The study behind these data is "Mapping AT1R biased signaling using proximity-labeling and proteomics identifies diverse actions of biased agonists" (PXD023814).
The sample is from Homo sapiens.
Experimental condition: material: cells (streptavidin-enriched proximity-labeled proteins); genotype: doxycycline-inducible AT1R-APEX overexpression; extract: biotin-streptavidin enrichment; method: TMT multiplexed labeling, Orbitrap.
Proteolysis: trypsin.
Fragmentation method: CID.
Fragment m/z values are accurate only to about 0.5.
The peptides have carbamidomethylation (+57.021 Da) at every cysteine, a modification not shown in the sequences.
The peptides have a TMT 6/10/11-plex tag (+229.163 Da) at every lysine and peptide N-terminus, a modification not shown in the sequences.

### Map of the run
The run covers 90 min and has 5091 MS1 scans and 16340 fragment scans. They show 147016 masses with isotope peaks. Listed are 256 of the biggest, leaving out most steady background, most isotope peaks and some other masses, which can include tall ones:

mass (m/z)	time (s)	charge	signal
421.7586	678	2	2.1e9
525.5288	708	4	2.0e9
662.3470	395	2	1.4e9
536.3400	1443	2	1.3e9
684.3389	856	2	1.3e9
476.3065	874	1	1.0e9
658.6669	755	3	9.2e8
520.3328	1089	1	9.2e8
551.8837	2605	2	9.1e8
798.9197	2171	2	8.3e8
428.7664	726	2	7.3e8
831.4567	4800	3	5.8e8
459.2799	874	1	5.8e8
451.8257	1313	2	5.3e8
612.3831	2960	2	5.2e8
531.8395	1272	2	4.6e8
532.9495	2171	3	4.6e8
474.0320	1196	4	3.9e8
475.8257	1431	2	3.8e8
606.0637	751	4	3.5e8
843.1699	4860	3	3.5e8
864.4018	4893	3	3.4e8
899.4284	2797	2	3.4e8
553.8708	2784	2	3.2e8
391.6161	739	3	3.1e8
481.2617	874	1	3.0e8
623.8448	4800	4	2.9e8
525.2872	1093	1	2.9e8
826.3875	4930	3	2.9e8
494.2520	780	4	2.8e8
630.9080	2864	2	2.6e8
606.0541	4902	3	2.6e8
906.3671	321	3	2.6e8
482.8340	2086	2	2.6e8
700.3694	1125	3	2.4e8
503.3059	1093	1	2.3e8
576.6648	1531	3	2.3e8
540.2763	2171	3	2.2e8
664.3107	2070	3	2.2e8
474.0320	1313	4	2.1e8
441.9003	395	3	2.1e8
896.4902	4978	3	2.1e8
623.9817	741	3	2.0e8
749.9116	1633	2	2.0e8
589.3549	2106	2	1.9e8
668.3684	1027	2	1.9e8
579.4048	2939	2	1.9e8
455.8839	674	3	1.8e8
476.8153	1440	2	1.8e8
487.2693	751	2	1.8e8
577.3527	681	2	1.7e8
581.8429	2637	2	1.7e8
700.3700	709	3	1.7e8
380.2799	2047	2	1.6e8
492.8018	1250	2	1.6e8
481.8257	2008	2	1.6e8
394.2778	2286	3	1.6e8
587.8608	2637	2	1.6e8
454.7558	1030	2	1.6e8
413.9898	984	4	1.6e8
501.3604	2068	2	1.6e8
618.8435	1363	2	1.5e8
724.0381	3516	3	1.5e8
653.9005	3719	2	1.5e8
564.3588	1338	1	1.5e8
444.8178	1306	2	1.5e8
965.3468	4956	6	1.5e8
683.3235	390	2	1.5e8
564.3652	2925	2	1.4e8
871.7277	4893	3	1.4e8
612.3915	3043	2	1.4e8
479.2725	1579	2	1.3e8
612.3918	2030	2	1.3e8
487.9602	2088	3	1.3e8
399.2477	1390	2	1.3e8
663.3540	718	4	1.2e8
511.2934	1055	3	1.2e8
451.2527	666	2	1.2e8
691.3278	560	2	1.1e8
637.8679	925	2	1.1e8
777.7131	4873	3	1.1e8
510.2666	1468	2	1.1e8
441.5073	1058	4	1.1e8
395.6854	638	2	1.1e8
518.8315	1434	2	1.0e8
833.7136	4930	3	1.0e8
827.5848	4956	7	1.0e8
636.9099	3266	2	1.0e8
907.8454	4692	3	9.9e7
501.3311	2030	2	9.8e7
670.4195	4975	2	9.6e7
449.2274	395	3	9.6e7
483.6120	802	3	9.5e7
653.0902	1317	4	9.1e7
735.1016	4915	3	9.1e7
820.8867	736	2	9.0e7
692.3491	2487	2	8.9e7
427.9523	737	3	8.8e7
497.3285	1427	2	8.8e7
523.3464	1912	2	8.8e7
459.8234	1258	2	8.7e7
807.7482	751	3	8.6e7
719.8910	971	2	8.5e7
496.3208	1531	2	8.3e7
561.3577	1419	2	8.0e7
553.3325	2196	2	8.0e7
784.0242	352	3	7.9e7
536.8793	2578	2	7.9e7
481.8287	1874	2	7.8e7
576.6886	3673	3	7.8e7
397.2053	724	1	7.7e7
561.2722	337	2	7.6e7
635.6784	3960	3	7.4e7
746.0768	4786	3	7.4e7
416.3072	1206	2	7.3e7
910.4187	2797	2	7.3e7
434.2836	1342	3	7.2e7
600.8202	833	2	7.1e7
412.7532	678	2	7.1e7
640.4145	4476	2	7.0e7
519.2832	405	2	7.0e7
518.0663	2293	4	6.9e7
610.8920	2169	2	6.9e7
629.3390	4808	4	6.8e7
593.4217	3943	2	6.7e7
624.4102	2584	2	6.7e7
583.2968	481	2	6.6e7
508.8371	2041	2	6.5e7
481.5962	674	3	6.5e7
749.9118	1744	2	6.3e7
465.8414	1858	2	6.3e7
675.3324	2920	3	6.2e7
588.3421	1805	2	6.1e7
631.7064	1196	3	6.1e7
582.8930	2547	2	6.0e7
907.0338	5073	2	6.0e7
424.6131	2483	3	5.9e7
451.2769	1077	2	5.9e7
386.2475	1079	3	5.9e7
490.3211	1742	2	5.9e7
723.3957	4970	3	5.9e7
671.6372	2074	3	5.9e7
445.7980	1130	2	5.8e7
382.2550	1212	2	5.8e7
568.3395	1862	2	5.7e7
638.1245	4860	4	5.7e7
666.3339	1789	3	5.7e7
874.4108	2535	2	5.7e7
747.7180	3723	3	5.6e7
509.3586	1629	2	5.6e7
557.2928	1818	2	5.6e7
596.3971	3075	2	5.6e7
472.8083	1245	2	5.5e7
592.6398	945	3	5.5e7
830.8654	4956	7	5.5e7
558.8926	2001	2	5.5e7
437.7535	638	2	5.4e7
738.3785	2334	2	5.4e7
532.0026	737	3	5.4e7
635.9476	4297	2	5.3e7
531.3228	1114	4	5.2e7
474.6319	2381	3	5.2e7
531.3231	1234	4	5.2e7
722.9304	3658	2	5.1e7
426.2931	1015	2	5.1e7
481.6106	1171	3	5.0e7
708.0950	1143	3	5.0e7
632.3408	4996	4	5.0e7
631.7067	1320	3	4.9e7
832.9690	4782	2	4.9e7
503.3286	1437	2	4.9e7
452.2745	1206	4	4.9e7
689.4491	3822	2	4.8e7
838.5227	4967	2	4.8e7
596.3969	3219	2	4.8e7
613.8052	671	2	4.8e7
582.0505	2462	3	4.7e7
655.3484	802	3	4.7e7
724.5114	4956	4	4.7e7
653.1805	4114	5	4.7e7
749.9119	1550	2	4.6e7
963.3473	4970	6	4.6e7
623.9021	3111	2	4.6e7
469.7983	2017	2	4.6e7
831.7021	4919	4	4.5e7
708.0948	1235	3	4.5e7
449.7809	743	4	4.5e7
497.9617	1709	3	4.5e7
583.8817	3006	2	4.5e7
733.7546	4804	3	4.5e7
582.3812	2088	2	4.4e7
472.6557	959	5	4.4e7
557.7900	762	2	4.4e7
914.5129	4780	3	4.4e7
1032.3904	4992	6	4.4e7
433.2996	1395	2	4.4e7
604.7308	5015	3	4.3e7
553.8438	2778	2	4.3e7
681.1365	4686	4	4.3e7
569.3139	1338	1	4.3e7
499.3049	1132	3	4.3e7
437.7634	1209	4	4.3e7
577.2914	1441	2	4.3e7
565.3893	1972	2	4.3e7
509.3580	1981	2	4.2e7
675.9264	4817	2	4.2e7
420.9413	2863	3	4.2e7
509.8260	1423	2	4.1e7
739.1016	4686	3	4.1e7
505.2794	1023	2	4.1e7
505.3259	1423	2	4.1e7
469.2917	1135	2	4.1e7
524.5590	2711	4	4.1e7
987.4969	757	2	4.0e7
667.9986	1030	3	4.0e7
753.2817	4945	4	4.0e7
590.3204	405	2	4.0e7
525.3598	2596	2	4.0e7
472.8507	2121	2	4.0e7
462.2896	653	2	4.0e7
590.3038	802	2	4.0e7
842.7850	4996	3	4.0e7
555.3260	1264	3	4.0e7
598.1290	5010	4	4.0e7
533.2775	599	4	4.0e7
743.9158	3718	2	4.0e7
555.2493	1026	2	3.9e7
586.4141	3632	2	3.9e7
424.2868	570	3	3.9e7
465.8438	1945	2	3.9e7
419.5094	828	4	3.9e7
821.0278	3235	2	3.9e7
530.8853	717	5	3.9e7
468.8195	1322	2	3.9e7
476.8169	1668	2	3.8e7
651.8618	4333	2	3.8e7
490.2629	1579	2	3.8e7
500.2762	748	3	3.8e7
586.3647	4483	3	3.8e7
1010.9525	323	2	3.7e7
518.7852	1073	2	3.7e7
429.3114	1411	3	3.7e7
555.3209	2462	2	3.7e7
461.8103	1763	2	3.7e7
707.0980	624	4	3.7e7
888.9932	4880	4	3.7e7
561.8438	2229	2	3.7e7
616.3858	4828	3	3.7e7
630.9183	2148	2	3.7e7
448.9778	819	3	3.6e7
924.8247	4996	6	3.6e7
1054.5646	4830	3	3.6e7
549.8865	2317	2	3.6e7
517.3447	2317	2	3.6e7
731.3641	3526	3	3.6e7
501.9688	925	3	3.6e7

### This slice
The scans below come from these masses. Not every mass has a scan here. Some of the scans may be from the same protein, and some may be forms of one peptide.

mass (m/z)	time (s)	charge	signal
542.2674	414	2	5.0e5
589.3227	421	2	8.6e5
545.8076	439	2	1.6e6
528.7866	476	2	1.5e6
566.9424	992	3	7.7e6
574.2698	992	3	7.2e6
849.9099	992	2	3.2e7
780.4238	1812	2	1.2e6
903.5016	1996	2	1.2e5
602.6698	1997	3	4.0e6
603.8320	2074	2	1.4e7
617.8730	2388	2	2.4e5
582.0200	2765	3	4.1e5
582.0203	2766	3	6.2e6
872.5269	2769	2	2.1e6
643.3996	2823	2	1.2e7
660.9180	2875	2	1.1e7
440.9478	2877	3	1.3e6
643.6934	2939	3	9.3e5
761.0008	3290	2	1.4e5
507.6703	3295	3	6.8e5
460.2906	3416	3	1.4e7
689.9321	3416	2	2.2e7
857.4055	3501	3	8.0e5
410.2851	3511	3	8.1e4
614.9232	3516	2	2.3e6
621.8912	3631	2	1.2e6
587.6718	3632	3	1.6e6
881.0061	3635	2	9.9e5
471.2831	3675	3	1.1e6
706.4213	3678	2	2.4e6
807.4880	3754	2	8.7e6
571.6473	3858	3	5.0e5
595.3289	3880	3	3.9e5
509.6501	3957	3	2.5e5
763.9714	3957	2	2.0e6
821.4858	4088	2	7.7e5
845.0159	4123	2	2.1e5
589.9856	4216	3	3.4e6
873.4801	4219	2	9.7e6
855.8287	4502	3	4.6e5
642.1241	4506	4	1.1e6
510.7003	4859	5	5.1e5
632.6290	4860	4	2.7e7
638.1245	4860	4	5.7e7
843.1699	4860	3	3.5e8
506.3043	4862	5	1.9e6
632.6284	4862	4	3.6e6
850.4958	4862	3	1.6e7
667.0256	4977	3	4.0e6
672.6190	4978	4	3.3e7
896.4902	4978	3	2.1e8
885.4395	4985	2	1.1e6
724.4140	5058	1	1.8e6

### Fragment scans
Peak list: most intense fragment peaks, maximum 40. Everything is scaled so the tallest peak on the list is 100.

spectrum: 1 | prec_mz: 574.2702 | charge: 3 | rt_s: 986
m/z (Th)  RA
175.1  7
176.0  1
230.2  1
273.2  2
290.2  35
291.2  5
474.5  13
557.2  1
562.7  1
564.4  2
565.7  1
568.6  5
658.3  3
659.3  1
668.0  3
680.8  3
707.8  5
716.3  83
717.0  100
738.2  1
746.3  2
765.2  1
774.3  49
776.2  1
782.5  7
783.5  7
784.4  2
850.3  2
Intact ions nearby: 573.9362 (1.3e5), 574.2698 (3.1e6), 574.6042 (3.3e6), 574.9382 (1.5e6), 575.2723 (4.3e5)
Peptide: none found

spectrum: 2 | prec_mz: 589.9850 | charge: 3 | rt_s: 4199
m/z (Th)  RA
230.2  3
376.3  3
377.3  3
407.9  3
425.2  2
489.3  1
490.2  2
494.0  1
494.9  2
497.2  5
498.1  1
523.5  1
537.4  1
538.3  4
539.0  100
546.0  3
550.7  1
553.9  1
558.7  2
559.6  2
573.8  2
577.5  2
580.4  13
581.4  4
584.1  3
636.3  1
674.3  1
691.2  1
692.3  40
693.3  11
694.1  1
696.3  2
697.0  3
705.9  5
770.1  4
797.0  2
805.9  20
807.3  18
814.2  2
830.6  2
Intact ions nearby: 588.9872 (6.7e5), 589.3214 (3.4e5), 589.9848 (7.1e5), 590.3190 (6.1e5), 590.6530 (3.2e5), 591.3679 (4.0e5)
Peptide: FLSDVYPDGFK + a sodium ion in place of a proton (+21.982 Da) (site open)
Match confidence: 0.90
Assigned peaks: {"y_1": 376.3, "y_5++": 407.9, "y_7++": 539.0, "b_3": 577.5, "y_3": 580.4, "y_3 isotope": 581.4, "p-H2O+++": 584.1, "b_4": 692.3, "b_4 isotope": 693.3}

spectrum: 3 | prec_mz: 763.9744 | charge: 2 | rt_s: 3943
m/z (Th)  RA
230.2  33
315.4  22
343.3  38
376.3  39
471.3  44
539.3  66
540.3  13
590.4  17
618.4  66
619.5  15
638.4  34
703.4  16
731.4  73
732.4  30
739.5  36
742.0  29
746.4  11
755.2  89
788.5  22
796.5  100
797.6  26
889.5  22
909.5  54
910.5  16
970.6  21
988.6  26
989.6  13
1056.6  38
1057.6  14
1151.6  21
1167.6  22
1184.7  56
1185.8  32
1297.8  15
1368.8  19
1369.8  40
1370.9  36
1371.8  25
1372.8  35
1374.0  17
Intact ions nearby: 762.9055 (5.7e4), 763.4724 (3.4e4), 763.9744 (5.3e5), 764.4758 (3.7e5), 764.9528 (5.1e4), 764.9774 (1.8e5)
Peptide: IQFLGTVYK
Match confidence: 0.99
Assigned peaks: {"a_1": 315.4, "b_1": 343.3, "y_1": 376.3, "b_2": 471.3, "y_2": 539.3, "y_2 isotope": 540.3, "a_3": 590.4, "b_3": 618.4, "b_3 isotope": 619.5, "y_3": 638.4, "a_4": 703.4, "b_4": 731.4, "b_4 isotope": 732.4, "y_4": 739.5, "p-H2O++": 755.2, "b_5": 788.5, "y_5": 796.5, "y_5 isotope": 797.6, "b_6": 889.5, "y_6": 909.5, "y_6 isotope": 910.5, "b_7-H2O": 970.6, "b_7": 988.6, "b_7 isotope": 989.6, "y_7": 1056.6, "y_7 isotope": 1057.6, "b_8": 1151.6, "y_8-NH3": 1167.6, "y_8": 1184.7, "y_8 isotope": 1185.8}

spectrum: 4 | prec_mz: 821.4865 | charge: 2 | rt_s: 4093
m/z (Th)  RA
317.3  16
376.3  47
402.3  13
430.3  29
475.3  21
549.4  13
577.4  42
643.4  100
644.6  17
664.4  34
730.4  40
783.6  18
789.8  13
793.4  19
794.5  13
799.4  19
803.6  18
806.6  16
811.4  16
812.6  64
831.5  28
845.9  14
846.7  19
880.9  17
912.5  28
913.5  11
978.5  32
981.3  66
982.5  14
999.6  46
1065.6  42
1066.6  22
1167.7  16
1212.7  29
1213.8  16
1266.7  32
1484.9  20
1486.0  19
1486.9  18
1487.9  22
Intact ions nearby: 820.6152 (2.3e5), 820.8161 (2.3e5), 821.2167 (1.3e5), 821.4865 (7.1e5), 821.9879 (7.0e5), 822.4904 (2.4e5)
Peptide: SLFSFTSPAVK
Match confidence: 0.99
Assigned peaks: {"b_1": 317.3, "y_1": 376.3, "a_2": 402.3, "b_2": 430.3, "y_2": 475.3, "a_3": 549.4, "b_3": 577.4, "y_4": 643.4, "y_4 isotope": 644.6, "b_4": 664.4, "y_5": 730.4, "b_5-H2O": 793.4, "b_5": 811.4, "p-H2O++": 812.6, "y_6": 831.5, "b_6": 912.5, "b_6 isotope": 913.5, "y_7": 978.5, "b_7": 999.6, "y_8": 1065.6, "y_8 isotope": 1066.6, "b_9": 1167.7, "y_9": 1212.7, "y_9 isotope": 1213.8, "b_10": 1266.7}

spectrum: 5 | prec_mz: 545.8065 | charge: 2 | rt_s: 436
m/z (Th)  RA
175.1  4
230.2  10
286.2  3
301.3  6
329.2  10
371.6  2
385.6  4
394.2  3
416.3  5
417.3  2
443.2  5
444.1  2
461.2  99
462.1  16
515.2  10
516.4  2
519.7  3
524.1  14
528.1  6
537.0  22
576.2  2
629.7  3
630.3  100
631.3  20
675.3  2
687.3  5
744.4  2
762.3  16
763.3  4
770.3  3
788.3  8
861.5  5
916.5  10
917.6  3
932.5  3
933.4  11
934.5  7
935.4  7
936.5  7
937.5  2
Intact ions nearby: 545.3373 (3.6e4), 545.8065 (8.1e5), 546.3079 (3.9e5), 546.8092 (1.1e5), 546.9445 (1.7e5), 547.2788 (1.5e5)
Peptide: VSVDGTQR
Match confidence: 0.99
Assigned peaks: {"y_1": 175.1, "y_2-NH3": 286.2, "a_1": 301.3, "b_1": 329.2, "b_2": 416.3, "y_4-H2O": 443.2, "y_4": 461.2, "y_4 isotope": 462.1, "b_3": 515.2, "b_3 isotope": 516.4, "p-H2O++": 537.0, "y_5": 576.2, "b_4": 630.3, "b_4 isotope": 631.3, "y_6": 675.3, "b_5": 687.3, "y_7": 762.3, "y_7 isotope": 763.3, "b_6": 788.3, "b_7": 916.5, "b_7 isotope": 917.6}

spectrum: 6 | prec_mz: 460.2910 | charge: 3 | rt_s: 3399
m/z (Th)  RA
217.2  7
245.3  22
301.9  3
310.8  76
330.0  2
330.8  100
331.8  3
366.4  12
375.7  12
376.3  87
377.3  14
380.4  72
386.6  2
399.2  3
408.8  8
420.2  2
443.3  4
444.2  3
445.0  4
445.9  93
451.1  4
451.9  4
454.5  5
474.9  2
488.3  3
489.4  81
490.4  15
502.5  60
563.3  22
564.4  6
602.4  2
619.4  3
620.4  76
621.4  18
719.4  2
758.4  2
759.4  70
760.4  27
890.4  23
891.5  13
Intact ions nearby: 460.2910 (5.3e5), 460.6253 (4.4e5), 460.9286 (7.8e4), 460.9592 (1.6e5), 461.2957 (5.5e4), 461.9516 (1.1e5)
Peptide: IGYPVMIK
Match confidence: 0.99
Assigned peaks: {"y_2++": 245.3, "y_3++": 310.8, "b_4++": 330.8, "y_1": 376.3, "y_1 isotope": 377.3, "b_5++": 380.4, "y_5++": 408.8, "b_6++": 445.9, "y_2": 489.4, "b_7++": 502.5, "b_3": 563.3, "b_3 isotope": 564.4, "y_3-H2O": 602.4, "y_3": 620.4, "y_3 isotope": 621.4, "y_4": 719.4, "b_5": 759.4, "b_5 isotope": 760.4, "b_6": 890.4, "b_6 isotope": 891.5}

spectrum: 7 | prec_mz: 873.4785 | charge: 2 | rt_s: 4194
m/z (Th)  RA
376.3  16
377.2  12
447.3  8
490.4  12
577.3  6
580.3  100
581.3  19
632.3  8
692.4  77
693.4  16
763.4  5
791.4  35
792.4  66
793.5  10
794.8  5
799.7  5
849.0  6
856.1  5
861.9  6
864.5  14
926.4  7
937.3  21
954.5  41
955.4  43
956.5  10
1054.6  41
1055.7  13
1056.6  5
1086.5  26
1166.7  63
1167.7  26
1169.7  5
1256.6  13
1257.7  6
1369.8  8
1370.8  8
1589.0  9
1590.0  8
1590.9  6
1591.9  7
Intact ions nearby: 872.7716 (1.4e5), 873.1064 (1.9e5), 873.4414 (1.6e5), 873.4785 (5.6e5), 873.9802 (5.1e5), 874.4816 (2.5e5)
Compared with scan 2, this peptide measures about 21.99 Da lighter. The peaks in common include scan 2's b_3, b_4, y_1 and y_3.
Peptide: FLSDVYPDGFK
Match confidence: 0.99
Assigned peaks: {"y_1": 376.3, "b_2": 490.4, "b_3": 577.3, "y_3": 580.3, "y_3 isotope": 581.3, "b_4": 692.4, "b_4 isotope": 693.4, "a_5": 763.4, "b_5": 791.4, "y_5": 792.4, "y_5 isotope": 793.5, "p-H2O++": 864.5, "a_6": 926.4, "b_6": 954.5, "y_6": 955.4, "y_6 isotope": 956.5, "y_7": 1054.6, "y_7 isotope": 1055.7, "b_8": 1166.7, "b_8 isotope": 1167.7, "y_8": 1169.7, "y_9": 1256.6, "y_9 isotope": 1257.7, "y_10": 1369.8}

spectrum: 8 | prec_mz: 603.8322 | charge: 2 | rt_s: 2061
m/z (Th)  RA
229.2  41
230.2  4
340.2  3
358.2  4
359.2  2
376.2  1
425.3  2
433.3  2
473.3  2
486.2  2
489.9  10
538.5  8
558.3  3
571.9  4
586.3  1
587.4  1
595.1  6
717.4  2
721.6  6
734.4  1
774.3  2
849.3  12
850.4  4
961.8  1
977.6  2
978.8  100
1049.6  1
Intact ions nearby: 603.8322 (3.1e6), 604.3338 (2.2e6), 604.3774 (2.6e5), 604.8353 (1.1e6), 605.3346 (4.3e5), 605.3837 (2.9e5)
Peptide: LSQYQEPL
Match confidence: 0.99
Assigned peaks: {"y_2": 229.2, "y_3-H2O": 340.2, "y_3": 358.2, "b_3": 558.3, "p-H2O++": 595.1, "b_4": 721.6, "b_5": 849.3, "b_5 isotope": 850.4, "b_6": 978.8}

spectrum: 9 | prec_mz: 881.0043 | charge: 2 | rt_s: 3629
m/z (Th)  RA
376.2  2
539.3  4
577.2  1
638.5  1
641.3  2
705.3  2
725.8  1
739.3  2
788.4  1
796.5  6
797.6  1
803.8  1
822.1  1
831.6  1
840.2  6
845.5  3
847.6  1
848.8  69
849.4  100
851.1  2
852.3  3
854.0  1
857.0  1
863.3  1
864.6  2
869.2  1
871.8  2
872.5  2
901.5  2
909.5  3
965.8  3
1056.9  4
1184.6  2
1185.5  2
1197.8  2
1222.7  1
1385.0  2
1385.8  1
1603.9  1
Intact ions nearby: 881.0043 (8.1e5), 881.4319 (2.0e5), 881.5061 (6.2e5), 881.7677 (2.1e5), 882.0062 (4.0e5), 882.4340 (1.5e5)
Relative to scan 3, this peptide measures about 234.06 Da heavier. Shared peaks include scan 3's y_1, y_2, y_5, y_6 and y_8. Moved by the same mass: that scan's b_3 to 852.3 (b_5 here), b_4 to 965.8 (b_6 here).
Peptide: M(+15.99)SIQFLGTVYK
Match confidence: 0.90
Assigned peaks: {"y_1": 376.2, "y_2": 539.3, "y_5": 796.5, "y_5 isotope": 797.6, "b_5": 852.3, "p-H2O++": 871.8, "y_6": 909.5, "b_6": 965.8, "y_8": 1184.6}

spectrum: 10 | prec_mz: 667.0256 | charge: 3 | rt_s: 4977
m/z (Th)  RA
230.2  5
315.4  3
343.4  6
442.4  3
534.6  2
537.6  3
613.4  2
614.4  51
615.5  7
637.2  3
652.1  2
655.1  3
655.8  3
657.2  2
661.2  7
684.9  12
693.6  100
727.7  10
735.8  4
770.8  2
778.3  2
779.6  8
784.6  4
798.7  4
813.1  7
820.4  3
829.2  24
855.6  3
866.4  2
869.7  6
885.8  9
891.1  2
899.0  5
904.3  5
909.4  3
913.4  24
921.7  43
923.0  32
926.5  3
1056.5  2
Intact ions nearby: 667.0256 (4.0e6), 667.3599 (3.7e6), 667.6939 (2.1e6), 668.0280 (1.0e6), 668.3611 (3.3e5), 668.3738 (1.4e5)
Peptide: unknown

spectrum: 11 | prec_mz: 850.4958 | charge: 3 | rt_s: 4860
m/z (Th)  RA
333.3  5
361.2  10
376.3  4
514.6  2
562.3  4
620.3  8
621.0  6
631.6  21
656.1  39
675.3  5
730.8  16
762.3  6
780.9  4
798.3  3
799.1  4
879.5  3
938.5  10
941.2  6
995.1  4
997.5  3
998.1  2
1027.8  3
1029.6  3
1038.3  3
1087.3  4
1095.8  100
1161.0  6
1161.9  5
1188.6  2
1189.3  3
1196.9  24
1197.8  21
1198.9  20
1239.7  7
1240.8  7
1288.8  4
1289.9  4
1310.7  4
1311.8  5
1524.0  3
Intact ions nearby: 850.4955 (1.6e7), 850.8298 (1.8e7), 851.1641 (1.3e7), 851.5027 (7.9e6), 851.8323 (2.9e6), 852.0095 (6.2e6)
Peptide: MPVIKPDIANWELSVK plus a sodium ion in place of a proton (+21.982 Da), site not determined
Match confidence: 0.90
Assigned peaks: {"a_1": 333.3, "b_1": 361.2, "y_1": 376.3, "y_3": 562.3, "b_7++": 620.3, "y_9++": 656.1, "y_4": 675.3, "y_15+++": 730.8, "b_5": 1027.8, "b_7": 1239.7, "y_9": 1310.7}

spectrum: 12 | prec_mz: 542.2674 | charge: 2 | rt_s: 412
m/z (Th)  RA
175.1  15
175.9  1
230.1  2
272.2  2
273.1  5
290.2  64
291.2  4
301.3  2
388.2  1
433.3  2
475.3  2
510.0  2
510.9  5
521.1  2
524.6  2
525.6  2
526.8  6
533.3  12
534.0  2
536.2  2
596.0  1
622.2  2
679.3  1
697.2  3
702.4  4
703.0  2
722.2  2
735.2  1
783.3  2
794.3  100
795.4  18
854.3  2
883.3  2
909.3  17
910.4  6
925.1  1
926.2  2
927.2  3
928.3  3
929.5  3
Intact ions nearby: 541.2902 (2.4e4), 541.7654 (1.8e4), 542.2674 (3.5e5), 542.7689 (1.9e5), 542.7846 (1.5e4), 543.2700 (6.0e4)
Peptide: ASSFGDDR
Match confidence: 0.99
Assigned peaks: {"y_1": 175.1, "y_2-H2O": 272.2, "y_2": 290.2, "b_1": 301.3, "b_3": 475.3, "p-H2O++": 533.3, "b_4": 622.2, "b_6": 794.3, "b_6 isotope": 795.4, "b_7": 909.3, "b_7 isotope": 910.4}

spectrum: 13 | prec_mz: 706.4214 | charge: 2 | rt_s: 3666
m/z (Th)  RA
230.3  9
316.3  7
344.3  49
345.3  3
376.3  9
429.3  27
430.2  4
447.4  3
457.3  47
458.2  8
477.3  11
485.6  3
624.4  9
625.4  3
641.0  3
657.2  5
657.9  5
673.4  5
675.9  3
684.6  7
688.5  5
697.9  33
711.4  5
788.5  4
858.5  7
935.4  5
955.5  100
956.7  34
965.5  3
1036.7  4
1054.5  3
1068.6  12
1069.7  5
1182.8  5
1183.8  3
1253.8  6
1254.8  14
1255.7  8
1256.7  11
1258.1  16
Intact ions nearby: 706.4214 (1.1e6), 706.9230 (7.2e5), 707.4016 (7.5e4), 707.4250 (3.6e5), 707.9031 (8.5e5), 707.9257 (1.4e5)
Peptide: NLPFSFTK
Match confidence: 0.99
Assigned peaks: {"a_1": 316.3, "b_1": 344.3, "y_1": 376.3, "a_2": 429.3, "b_2": 457.3, "b_2 isotope": 458.2, "y_2": 477.3, "y_3": 624.4, "y_3 isotope": 625.4, "a_4": 673.4, "p-H2O++": 697.9, "y_4": 711.4, "b_5": 788.5, "y_5": 858.5, "b_6": 935.4, "y_6": 955.5, "y_6 isotope": 956.7, "b_7": 1036.7, "y_7": 1068.6, "y_7 isotope": 1069.7}

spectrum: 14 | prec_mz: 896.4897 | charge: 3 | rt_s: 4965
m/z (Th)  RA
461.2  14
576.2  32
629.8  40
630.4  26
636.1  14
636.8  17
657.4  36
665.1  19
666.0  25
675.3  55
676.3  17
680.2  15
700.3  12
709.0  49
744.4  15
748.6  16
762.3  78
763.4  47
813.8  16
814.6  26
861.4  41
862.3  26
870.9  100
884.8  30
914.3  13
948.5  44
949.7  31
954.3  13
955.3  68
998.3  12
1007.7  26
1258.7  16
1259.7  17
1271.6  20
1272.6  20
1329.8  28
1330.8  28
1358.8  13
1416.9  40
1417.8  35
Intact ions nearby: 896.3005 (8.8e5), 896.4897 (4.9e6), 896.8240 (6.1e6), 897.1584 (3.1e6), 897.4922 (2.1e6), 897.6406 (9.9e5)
Relative to scan 5, the neutral mass is about 1596.85 Da heavier. Recurring here: that scan's y_4, y_5, y_6 and y_7.
Peptide: LNVTSTWNLASPLLSVSVDGTQR
Match confidence: 0.99
Assigned peaks: {"y_4": 461.2, "y_5": 576.2, "b_9++": 629.8, "y_12++": 636.8, "b_4": 657.4, "y_6": 675.3, "y_6 isotope": 676.3, "y_13++": 680.2, "b_11-H2O++ or b_11-NH3++": 700.3, "b_11++": 709.0, "b_5": 744.4, "b_12-H2O++": 748.6, "y_7": 762.3, "y_7 isotope": 763.4, "b_13++": 813.8, "y_8": 861.4, "y_8 isotope": 862.3, "b_14++": 870.9, "b_15++": 914.3, "y_9": 948.5, "b_17-H2O++": 998.3, "b_9": 1258.7, "y_12": 1271.6, "y_12 isotope": 1272.6, "b_10": 1329.8, "b_10 isotope": 1330.8, "y_13": 1358.8}

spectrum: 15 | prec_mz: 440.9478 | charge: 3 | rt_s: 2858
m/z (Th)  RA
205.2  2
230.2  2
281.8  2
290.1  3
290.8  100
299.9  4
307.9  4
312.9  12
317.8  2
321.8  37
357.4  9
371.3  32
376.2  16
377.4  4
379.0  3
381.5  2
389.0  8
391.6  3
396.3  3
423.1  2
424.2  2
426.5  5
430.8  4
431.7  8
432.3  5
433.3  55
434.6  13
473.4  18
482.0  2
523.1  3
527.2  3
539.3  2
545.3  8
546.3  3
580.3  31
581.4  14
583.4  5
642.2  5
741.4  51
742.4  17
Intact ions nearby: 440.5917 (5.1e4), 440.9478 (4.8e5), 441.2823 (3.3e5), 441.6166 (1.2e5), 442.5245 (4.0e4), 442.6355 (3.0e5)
Peptide: LTTPVFGK
Match confidence: 0.98
Assigned peaks: {"y_3++": 290.8, "b_4-H2O++": 312.9, "b_4++": 321.8, "b_5++": 371.3, "y_1": 376.2, "y_1 isotope": 377.4, "y_5++": 389.0, "y_2": 433.3, "b_7++": 473.4, "b_3-H2O": 527.2, "b_3": 545.3, "b_3 isotope": 546.3, "y_3": 580.3, "y_3 isotope": 581.4, "b_5": 741.4, "b_5 isotope": 742.4}

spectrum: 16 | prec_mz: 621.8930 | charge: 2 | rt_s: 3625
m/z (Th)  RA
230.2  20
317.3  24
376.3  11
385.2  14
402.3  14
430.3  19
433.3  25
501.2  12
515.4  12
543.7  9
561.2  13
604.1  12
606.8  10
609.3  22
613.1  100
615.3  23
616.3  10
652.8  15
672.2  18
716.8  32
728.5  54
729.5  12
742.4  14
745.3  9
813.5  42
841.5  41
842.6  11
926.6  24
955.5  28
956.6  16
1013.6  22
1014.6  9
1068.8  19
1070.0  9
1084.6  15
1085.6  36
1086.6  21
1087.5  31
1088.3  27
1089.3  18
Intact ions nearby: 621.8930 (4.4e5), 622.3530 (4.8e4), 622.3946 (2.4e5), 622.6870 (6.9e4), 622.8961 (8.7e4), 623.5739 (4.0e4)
Peptide: SIANLINLR
Match confidence: 0.99
Assigned peaks: {"b_1": 317.3, "y_3-NH3": 385.2, "y_3 or a_2": 402.3, "b_2": 430.3, "b_3": 501.2, "y_4": 515.4, "p-H2O++": 613.1, "b_4": 615.3, "b_4 isotope": 616.3, "b_5": 728.5, "b_5 isotope": 729.5, "y_6": 742.4, "y_7": 813.5, "b_6": 841.5, "b_6 isotope": 842.6, "y_8": 926.6, "b_7": 955.5, "b_7 isotope": 956.6, "b_8": 1068.8, "b_8 isotope": 1070.0}

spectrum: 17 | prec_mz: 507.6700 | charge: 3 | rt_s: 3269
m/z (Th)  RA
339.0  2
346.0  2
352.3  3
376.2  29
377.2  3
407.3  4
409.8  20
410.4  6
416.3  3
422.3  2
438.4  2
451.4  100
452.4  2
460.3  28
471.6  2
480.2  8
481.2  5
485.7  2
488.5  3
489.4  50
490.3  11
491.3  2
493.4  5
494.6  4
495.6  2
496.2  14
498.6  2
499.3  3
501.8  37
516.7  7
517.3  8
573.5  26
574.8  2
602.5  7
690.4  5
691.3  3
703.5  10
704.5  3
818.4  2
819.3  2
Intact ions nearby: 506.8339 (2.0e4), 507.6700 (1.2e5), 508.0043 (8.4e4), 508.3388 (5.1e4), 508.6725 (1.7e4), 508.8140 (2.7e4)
Peptide: HIPLQTLLK
Match confidence: 0.99
Assigned peaks: {"y_4++": 352.3, "y_1": 376.2, "y_1 isotope": 377.2, "b_5++": 409.8, "y_5++": 416.3, "b_6-H2O++": 451.4, "b_6++": 460.3, "b_2": 480.2, "y_2": 489.4, "y_2 isotope": 490.3, "p-H2O+++": 501.8, "b_7++": 517.3, "b_8++": 573.5, "y_3": 602.5, "b_4": 690.4, "b_4 isotope": 691.3, "y_4": 703.5, "y_4 isotope": 704.5, "b_5": 818.4}

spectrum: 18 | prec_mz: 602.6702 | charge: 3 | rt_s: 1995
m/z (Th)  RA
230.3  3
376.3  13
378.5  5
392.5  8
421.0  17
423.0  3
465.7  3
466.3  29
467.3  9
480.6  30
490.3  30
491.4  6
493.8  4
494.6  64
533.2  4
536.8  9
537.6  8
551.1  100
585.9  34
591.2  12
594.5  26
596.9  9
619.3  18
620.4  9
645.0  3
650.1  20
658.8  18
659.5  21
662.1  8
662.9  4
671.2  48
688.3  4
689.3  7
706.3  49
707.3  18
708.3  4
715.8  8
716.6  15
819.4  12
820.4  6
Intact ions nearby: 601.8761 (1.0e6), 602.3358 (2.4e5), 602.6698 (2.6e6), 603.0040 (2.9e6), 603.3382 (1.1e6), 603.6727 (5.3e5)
Peptide: VHPGYGFLSENK
Match confidence: 0.99
Assigned peaks: {"y_1": 376.3, "b_6++": 421.0, "b_2": 466.3, "b_2 isotope": 467.3, "y_2": 490.3, "y_2 isotope": 491.4, "b_7++": 494.6, "b_8++": 551.1, "b_9++": 594.5, "p-H2O+++": 596.9, "y_3": 619.3, "b_10-H2O++": 650.1, "b_10++": 658.8, "y_10++": 671.2, "y_4-H2O": 688.3, "y_4-NH3": 689.3, "y_4": 706.3, "y_4 isotope": 707.3, "b_11++": 715.8, "y_5": 819.4, "y_5 isotope": 820.4}

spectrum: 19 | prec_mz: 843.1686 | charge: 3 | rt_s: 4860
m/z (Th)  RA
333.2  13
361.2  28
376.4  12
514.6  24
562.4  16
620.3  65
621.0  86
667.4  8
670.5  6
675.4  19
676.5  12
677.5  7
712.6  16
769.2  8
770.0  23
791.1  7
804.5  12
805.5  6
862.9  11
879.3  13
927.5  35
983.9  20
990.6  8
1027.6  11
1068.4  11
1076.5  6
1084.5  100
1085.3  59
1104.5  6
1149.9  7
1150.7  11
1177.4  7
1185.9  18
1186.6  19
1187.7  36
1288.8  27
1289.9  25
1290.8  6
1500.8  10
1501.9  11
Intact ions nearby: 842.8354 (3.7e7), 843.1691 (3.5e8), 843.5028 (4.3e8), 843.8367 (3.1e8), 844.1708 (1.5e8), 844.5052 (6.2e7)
Compared with scan 11, this peptide measures about 21.98 Da lighter. Recurring here: scan 11's b_1, b_5, y_1, y_3 and y_4. Shifted by that mass: that scan's y_9 to 1288.8.
Peptide: MPVIKPDIANWELSVK
Match confidence: 0.99
Assigned peaks: {"a_1": 333.2, "b_1": 361.2, "y_1": 376.4, "b_5++": 514.6, "y_3": 562.4, "y_12+++ or b_7++": 620.3, "b_4": 670.5, "y_4": 675.4, "b_9++": 712.6, "y_5": 804.5, "y_5 isotope": 805.5, "b_11++": 862.9, "b_13++": 983.9, "y_6": 990.6, "b_5": 1027.6, "b_15++": 1076.5, "y_15++": 1084.5, "y_7": 1104.5, "y_9": 1288.8, "y_9 isotope": 1289.9, "y_11": 1500.8, "y_11 isotope": 1501.9}

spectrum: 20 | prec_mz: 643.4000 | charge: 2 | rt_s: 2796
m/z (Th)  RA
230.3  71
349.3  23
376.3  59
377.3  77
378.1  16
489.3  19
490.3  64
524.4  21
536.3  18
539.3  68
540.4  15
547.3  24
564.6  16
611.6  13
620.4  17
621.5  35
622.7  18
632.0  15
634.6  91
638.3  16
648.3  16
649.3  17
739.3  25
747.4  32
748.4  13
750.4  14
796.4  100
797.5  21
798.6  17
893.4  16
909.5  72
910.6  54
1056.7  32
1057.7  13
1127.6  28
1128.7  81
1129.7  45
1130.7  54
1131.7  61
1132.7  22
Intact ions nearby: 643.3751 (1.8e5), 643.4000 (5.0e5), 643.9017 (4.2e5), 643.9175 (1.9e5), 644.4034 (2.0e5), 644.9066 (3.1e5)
Compared with scan 3, the neutral mass is about 241.15 Da lighter. Recurring here: that scan's y_1, y_2, y_3, y_4, y_5 and y_6. Shifted by that mass: that scan's b_3 to 377.3 (b_1 here), b_4 to 490.3 (b_2 here), b_5 to 547.3 (b_3 here), b_6 to 648.3 (b_4 here), b_7 to 747.4 (b_5 here).
Peptide: FLGTVYK
Match confidence: 0.99
Assigned peaks: {"a_1": 349.3, "y_1": 376.3, "b_1": 377.3, "b_1 isotope": 378.1, "b_2": 490.3, "y_2": 539.3, "y_2 isotope": 540.4, "b_3": 547.3, "y_3-H2O or a_4": 620.4, "p-H2O++": 634.6, "y_3": 638.3, "b_4": 648.3, "y_4": 739.3, "b_5": 747.4, "b_5 isotope": 748.4, "y_5": 796.4, "y_5 isotope": 797.5, "y_6": 909.5}

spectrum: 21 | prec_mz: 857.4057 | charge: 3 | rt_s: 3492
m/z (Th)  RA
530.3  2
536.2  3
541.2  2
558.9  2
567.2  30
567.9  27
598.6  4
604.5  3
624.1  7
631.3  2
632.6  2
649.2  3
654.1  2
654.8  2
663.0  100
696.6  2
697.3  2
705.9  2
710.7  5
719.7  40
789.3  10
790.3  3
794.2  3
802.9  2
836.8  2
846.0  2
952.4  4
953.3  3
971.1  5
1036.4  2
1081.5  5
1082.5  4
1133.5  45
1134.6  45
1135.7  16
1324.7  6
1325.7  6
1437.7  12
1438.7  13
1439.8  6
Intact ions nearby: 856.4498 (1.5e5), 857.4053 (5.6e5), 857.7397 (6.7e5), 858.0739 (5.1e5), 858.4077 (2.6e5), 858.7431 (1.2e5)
Peptide: SGNSDVYENEIPGGQYTNLHF
Match confidence: 0.90
Assigned peaks: {"y_4": 530.3, "y_10++": 567.2, "y_11++": 624.1, "y_5": 631.3, "b_10++": 663.0, "b_11++": 719.7, "b_6": 789.3, "b_6 isotope": 790.3, "y_6": 794.2, "b_7": 952.4, "b_7 isotope": 953.3, "b_8": 1081.5, "b_8 isotope": 1082.5, "y_10": 1133.5, "b_19++": 1134.6, "b_10": 1324.7, "b_10 isotope": 1325.7, "b_11": 1437.7, "b_11 isotope": 1438.7}

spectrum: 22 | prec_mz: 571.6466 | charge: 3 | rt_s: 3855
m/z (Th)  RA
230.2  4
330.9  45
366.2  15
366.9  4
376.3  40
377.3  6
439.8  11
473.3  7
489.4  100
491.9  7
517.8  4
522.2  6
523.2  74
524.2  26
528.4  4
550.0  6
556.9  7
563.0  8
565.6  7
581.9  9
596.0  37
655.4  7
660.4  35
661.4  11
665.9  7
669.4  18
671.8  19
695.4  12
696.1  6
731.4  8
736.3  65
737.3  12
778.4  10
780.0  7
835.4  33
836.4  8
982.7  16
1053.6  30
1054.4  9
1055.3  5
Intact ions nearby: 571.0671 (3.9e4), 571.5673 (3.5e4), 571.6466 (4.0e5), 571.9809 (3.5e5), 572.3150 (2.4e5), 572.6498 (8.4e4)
Peptide: MYPDVFAHFK
Match confidence: 0.99
Assigned peaks: {"y_3++": 330.9, "y_4++": 366.2, "y_1": 376.3, "y_1 isotope": 377.3, "y_5++": 439.8, "y_6++": 489.4, "b_6++": 491.9, "y_2": 523.2, "y_3": 660.4, "y_3 isotope": 661.4, "b_9++": 669.4, "y_4": 731.4, "b_4": 736.3, "b_4 isotope": 737.3, "b_5": 835.4, "b_5 isotope": 836.4, "b_6": 982.7, "b_7": 1053.6, "b_7 isotope": 1054.4}

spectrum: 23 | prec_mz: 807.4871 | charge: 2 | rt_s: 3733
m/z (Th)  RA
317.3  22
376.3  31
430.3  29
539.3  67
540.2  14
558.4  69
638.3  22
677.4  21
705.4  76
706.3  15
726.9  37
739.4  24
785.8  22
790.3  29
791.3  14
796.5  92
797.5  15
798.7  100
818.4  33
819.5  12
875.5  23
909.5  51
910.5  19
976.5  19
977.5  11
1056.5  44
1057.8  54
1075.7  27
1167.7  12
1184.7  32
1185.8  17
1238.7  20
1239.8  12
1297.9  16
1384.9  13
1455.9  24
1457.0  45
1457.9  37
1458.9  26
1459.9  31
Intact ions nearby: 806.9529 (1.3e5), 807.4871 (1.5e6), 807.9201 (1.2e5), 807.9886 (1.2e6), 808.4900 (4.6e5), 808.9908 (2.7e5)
Against scan 3, the neutral mass is about 87.03 Da heavier. Recurring here: that scan's y_1, y_2, y_3, y_4, y_5, y_6, y_7 and y_8. Moved by the same mass: scan 3's b_1 to 430.3 (b_2 here), b_2 to 558.4 (b_3 here), b_3 to 705.4 (b_4 here), b_4 to 818.4 (b_5 here), b_5 to 875.5 (b_6 here).
Peptide: SIQFLGTVYK
Match confidence: 0.99
Assigned peaks: {"b_1": 317.3, "y_1": 376.3, "b_2": 430.3, "y_2": 539.3, "b_3": 558.4, "y_3": 638.3, "a_4": 677.4, "b_4": 705.4, "b_4 isotope": 706.3, "y_4": 739.4, "y_5": 796.5, "y_5 isotope": 797.5, "p-H2O++": 798.7, "b_5": 818.4, "b_5 isotope": 819.5, "b_6": 875.5, "y_6": 909.5, "y_6 isotope": 910.5, "b_7": 976.5, "b_7 isotope": 977.5, "y_7": 1056.5, "b_8": 1075.7, "y_8": 1184.7, "y_8 isotope": 1185.8, "b_9": 1238.7, "b_9 isotope": 1239.8, "y_9": 1297.9}

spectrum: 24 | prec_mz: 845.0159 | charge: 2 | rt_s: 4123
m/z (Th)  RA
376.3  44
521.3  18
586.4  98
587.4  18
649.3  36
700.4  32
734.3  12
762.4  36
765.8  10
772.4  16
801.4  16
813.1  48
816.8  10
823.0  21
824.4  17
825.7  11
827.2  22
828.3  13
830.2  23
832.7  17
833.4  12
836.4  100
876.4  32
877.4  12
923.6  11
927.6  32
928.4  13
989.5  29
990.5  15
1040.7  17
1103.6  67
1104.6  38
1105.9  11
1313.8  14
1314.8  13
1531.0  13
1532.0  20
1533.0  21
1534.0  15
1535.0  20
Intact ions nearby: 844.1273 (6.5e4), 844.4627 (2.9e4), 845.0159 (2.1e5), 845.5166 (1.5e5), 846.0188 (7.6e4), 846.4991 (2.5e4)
Peptide: SGFQINLNPLK
Match confidence: 0.90
Assigned peaks: {"y_1": 376.3, "b_3": 521.3, "y_3": 586.4, "y_3 isotope": 587.4, "b_4": 649.3, "y_4": 700.4, "b_5": 762.4, "p-H2O++": 836.4, "b_6": 876.4, "b_6 isotope": 877.4, "y_6": 927.6, "y_6 isotope": 928.4, "b_7": 989.5, "b_7 isotope": 990.5, "y_7": 1040.7, "b_8": 1103.6, "b_8 isotope": 1104.6, "b_10": 1313.8, "b_10 isotope": 1314.8}

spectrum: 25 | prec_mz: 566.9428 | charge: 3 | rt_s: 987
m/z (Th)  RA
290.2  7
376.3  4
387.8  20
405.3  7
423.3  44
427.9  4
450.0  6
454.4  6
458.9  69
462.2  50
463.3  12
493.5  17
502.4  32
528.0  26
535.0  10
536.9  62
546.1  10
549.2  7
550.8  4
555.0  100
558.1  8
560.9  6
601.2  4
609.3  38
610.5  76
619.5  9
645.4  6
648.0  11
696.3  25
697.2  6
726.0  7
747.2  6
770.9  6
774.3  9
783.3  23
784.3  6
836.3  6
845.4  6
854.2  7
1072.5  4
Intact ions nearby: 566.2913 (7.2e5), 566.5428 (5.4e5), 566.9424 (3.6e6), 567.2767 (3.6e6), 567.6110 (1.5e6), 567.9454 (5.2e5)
Peptide: LSSQEAASSFGDDR
Match confidence: 0.99
Assigned peaks: {"y_2": 290.2, "b_5++": 387.8, "y_3": 405.3, "b_6++": 423.3, "y_8++": 427.9, "y_9-H2O++": 454.4, "b_7++": 458.9, "y_4": 462.2, "b_8-H2O++": 493.5, "b_8++": 502.4, "y_10++": 528.0, "b_9-H2O++": 536.9, "b_9++": 546.1, "y_5": 609.3, "b_10-H2O++": 610.5, "b_10++": 619.5, "b_4": 645.4, "b_11++": 648.0, "y_6": 696.3, "y_6 isotope": 697.2, "b_5": 774.3, "y_7": 783.3, "y_7 isotope": 784.3, "b_6": 845.4, "y_8": 854.2, "b_9-H2O": 1072.5}

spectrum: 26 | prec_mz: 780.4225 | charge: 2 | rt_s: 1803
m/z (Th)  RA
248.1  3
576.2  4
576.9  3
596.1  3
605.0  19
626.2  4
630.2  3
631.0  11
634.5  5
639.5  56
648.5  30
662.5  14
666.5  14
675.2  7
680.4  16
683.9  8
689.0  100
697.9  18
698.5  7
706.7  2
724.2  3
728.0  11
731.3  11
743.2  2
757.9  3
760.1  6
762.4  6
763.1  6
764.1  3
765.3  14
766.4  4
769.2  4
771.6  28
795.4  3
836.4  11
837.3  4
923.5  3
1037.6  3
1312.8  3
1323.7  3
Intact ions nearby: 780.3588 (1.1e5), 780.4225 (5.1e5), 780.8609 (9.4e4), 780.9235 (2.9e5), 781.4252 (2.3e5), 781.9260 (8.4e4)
Peptide: VHTVVASNNGSVF
Match confidence: 0.99
Assigned peaks: {"y_2-NH3": 248.1, "b_10++": 605.0, "b_11-H2O++": 639.5, "b_11++ or b_4-H2O": 648.5, "b_4": 666.5, "b_12-H2O++": 689.0, "b_12++": 697.9, "y_7": 724.2, "b_5": 765.3, "b_5 isotope": 766.4, "p-H2O++": 771.6, "y_8": 795.4, "b_6": 836.4, "b_6 isotope": 837.3, "b_7": 923.5, "b_8": 1037.6}

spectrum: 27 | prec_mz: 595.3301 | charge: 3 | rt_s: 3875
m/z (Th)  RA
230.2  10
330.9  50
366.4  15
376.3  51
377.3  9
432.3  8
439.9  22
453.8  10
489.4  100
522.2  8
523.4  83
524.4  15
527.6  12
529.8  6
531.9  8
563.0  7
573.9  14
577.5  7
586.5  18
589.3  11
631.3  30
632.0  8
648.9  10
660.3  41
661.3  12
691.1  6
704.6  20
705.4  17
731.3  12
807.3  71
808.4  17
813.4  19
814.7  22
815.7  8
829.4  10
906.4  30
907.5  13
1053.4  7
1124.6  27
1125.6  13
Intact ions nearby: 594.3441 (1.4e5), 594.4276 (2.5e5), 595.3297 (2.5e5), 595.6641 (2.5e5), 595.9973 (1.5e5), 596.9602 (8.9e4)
Against scan 22, the neutral mass is about 71.05 Da heavier. Shared peaks include scan 22's y_1, y_2, y_3, y_3++, y_4, y_4++, y_5++ and y_6++. Shifted by that mass, divided by the ion's charge: that scan's b_4 to 807.3 (b_5 here), b_5 to 906.4 (b_6 here), b_6 to 1053.4 (b_7 here), b_6++ to 527.6 (b_7++ here), b_7 to 1124.6 (b_8 here).
Peptide: AMYPDVFAHFK
Match confidence: 0.90
Assigned peaks: {"y_3++": 330.9, "y_4++": 366.4, "y_1": 376.3, "y_1 isotope": 377.3, "b_2": 432.3, "y_5++": 439.9, "b_6++": 453.8, "y_6++": 489.4, "y_2": 523.4, "y_2 isotope": 524.4, "b_7++": 527.6, "b_8++": 563.0, "y_8-H2O++": 586.5, "p-H2O+++": 589.3, "b_9++": 631.3, "y_3": 660.3, "y_3 isotope": 661.3, "y_4": 731.3, "b_5": 807.3, "b_5 isotope": 808.4, "b_6": 906.4, "b_6 isotope": 907.5, "b_7": 1053.4, "b_8": 1124.6, "b_8 isotope": 1125.6}

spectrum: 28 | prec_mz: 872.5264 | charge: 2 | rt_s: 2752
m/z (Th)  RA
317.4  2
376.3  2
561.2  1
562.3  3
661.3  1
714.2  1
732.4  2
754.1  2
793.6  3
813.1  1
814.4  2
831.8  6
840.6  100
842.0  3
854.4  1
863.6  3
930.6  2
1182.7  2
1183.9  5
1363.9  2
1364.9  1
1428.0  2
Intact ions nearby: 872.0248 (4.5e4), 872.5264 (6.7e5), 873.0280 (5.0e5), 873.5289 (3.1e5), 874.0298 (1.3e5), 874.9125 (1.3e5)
Peptide: SPM(+15.99)PGVVVAVSVK
Match confidence: 0.99
Assigned peaks: {"y_1": 376.3, "b_3": 561.2, "y_3": 562.3, "y_4": 661.3, "y_5": 732.4, "p-H2O++": 863.6, "y_7": 930.6, "b_10": 1182.7, "y_10": 1183.9}

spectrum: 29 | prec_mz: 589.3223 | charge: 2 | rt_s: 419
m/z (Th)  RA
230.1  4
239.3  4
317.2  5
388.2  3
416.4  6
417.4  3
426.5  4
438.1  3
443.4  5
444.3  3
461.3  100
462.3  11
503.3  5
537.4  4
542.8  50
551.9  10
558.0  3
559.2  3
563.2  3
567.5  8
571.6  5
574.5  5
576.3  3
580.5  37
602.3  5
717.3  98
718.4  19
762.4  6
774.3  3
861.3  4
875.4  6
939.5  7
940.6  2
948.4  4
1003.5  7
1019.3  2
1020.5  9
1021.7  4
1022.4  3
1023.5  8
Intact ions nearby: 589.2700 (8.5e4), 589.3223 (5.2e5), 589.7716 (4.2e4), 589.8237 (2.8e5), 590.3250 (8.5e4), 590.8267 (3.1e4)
Against scan 5, this peptide measures about 87.03 Da heavier. Shared peaks include that scan's y_4, y_5 and y_7. Moved by the same mass: scan 5's b_1 to 416.4 (b_2 here), b_2 to 503.3 (b_3 here), b_3 to 602.3 (b_4 here), b_4 to 717.3 (b_5 here), b_5 to 774.3 (b_6 here).
Peptide: SVSVDGTQR
Match confidence: 0.99
Assigned peaks: {"b_1": 317.2, "a_2": 388.2, "b_2": 416.4, "y_4": 461.3, "y_4 isotope": 462.3, "b_3": 503.3, "y_5-NH3": 559.2, "y_5": 576.3, "p-H2O++": 580.5, "b_4": 602.3, "b_5": 717.3, "b_5 isotope": 718.4, "y_7": 762.4, "b_6": 774.3, "y_8": 861.3, "b_7": 875.4, "b_8": 1003.5}

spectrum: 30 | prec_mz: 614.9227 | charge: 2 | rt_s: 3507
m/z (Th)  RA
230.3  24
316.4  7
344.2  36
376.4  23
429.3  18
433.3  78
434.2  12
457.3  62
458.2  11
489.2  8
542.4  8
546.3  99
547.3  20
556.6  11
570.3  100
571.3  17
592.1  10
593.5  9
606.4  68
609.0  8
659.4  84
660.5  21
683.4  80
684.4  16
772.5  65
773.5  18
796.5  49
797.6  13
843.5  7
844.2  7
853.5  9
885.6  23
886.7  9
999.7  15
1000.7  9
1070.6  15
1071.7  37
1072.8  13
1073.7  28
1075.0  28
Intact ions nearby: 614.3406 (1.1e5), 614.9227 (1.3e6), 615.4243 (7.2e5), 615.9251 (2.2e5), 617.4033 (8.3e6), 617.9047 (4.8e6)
Peptide: NLLILGK
Match confidence: 0.90
Assigned peaks: {"a_1": 316.4, "b_1": 344.2, "y_1": 376.4, "a_2": 429.3, "y_2": 433.3, "y_2 isotope": 434.2, "b_2": 457.3, "b_2 isotope": 458.2, "a_3": 542.4, "y_3": 546.3, "y_3 isotope": 547.3, "b_3": 570.3, "b_3 isotope": 571.3, "y_4": 659.4, "y_4 isotope": 660.5, "b_4": 683.4, "b_4 isotope": 684.4, "y_5": 772.5, "y_5 isotope": 773.5, "b_5": 796.5, "b_5 isotope": 797.6, "b_6": 853.5, "y_6": 885.6, "y_6 isotope": 886.7}

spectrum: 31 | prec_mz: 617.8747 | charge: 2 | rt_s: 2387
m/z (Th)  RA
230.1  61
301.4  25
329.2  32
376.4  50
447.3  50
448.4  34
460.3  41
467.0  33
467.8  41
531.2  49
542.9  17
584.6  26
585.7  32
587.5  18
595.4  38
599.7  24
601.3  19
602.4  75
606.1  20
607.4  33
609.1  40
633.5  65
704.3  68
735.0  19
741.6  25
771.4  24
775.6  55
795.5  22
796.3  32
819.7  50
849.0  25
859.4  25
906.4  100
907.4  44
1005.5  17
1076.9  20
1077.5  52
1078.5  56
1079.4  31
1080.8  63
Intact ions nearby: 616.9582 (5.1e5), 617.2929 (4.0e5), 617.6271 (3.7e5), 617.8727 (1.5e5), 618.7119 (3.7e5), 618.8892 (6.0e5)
Peptide: VMAAWAK
Match confidence: 0.99
Assigned peaks: {"a_1": 301.4, "b_1": 329.2, "y_1": 376.4, "y_2": 447.3, "b_2": 460.3, "b_3": 531.2, "b_4": 602.4, "p-H2O++": 609.1, "y_3": 633.5, "y_4": 704.3, "y_5": 775.6, "b_6": 859.4, "y_6": 906.4, "y_6 isotope": 907.4}

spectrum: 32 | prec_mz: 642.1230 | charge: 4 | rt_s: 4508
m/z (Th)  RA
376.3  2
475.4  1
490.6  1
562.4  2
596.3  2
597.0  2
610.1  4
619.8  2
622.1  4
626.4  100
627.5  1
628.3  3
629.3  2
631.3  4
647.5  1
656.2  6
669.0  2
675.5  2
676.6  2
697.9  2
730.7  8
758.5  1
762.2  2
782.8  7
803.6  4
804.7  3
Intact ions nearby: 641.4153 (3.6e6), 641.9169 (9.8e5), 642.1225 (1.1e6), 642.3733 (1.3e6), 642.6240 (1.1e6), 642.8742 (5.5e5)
Peptide: M(+15.99)PVIKPDIANWELSVK and a sodium ion in place of a proton (+21.982 Da), position not fixed by the fragments
Match confidence: 0.90
Assigned peaks: {"b_7++": 628.3, "y_9++": 656.2, "y_11++": 762.2}

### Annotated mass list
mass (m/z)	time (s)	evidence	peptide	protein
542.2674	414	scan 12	ASSFGDDR	PCCA
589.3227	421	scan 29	SVSVDGTQR	PCCA
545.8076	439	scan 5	VSVDGTQR	PCCA
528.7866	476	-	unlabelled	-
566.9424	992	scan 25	LSSQEAASSFGDDR	PCCA
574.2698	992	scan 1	unlabelled	-
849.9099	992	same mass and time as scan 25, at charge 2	LSSQEAASSFGDDR	PCCA
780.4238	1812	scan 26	VHTVVASNNGSVF	PCCA
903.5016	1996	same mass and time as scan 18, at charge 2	VHPGYGFLSENK	PCCA
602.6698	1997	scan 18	VHPGYGFLSENK	PCCA
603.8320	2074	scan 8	LSQYQEPL	PCCA
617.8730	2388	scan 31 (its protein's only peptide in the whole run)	VMAAWAK	CCDC71 (rests on one peptide)
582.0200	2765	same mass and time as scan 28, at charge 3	SPM(+15.99)PGVVVAVSVK	PCCA
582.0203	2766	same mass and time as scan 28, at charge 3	SPM(+15.99)PGVVVAVSVK	PCCA
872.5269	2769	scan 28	SPM(+15.99)PGVVVAVSVK	PCCA
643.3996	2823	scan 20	FLGTVYK	PCCA
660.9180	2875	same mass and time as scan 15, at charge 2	LTTPVFGK	CYP51A1
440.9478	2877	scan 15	LTTPVFGK	CYP51A1
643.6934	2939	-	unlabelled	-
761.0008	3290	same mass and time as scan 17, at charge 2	HIPLQTLLK	MERTK
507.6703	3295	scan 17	HIPLQTLLK	MERTK
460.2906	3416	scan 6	IGYPVMIK	PCCA (or a close relative)
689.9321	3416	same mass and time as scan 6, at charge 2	IGYPVMIK	PCCA (or a close relative)
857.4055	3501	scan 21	SGNSDVYENEIPGGQYTNLHF	PC
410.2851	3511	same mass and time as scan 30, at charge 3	NLLILGK	MERTK (or a close relative)
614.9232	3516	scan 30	NLLILGK	MERTK (or a close relative)
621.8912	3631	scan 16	SIANLINLR	ERBIN
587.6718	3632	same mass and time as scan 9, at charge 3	M(+15.99)SIQFLGTVYK	PCCA
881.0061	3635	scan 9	M(+15.99)SIQFLGTVYK	PCCA
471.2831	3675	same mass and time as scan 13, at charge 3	NLPFSFTK	ERBIN (or a close relative)
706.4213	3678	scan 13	NLPFSFTK	ERBIN (or a close relative)
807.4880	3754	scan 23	SIQFLGTVYK	PCCA
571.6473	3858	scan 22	MYPDVFAHFK	PC
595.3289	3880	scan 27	AMYPDVFAHFK	PC
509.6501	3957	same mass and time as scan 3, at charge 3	IQFLGTVYK	PCCA
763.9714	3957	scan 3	IQFLGTVYK	PCCA
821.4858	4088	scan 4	SLFSFTSPAVK	SMAD5 (or a close relative)
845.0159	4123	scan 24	SGFQINLNPLK	SYPL1
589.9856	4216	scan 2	FLSDVYPDGFK and a sodium ion in place of a proton (+21.982 Da), position not fixed by the fragments	PCCA
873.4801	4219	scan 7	FLSDVYPDGFK	PCCA
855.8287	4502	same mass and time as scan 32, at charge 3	M(+15.99)PVIKPDIANWELSVK + a sodium ion in place of a proton (+21.982 Da) (site open)	PCCA
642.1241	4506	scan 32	M(+15.99)PVIKPDIANWELSVK with a sodium ion in place of a proton (+21.982 Da); the site is not settled	PCCA
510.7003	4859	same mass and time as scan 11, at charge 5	MPVIKPDIANWELSVK and a sodium ion in place of a proton (+21.982 Da), position not fixed by the fragments	PCCA
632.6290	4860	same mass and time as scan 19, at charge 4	MPVIKPDIANWELSVK	PCCA
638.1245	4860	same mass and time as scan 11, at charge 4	MPVIKPDIANWELSVK plus a sodium ion in place of a proton (+21.982 Da), site not determined	PCCA
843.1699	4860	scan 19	MPVIKPDIANWELSVK	PCCA
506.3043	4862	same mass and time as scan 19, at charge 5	MPVIKPDIANWELSVK	PCCA
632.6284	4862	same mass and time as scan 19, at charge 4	MPVIKPDIANWELSVK	PCCA
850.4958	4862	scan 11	MPVIKPDIANWELSVK + a sodium ion in place of a proton (+21.982 Da) (site open)	PCCA
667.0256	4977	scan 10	unlabelled	-
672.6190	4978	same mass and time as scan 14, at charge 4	LNVTSTWNLASPLLSVSVDGTQR	PCCA
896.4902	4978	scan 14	LNVTSTWNLASPLLSVSVDGTQR	PCCA
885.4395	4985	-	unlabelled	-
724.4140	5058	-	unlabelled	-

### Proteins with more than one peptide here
- Scans 2, 3, 5, 6, 7, 8, 9, 11, 12, 14, 18, 19, 20, 23, 25, 26, 28, 29 and 32: 16 peptides of Propionyl-CoA carboxylase alpha chain, mitochondrial (PCCA, P05165). These scans cover residues 139-150, 212-219, 244-257, 417-424, 503-513, 549-564, 569-581, 590-612, 625-635 and 664-676 of its 728 residues. 1 of the peptides could also come from a close relative.
- Scans 13 and 16: 2 peptides of Erbin (ERBIN, Q96RT1). These scans cover residues 87-95 and 382-389 of its 1412 residues. 1 of the peptides could also come from a close relative.
- Scans 17 and 30: 2 peptides of Tyrosine-protein kinase Mer (MERTK, Q12866). These scans cover residues 585-591 and 694-702 of its 999 residues. 1 of the peptides could also come from a close relative.
- Scans 21, 22 and 27: 3 peptides of Pyruvate carboxylase, mitochondrial (PC, P11498). These scans cover residues 856-876 and 1011-1021 of its 1178 residues.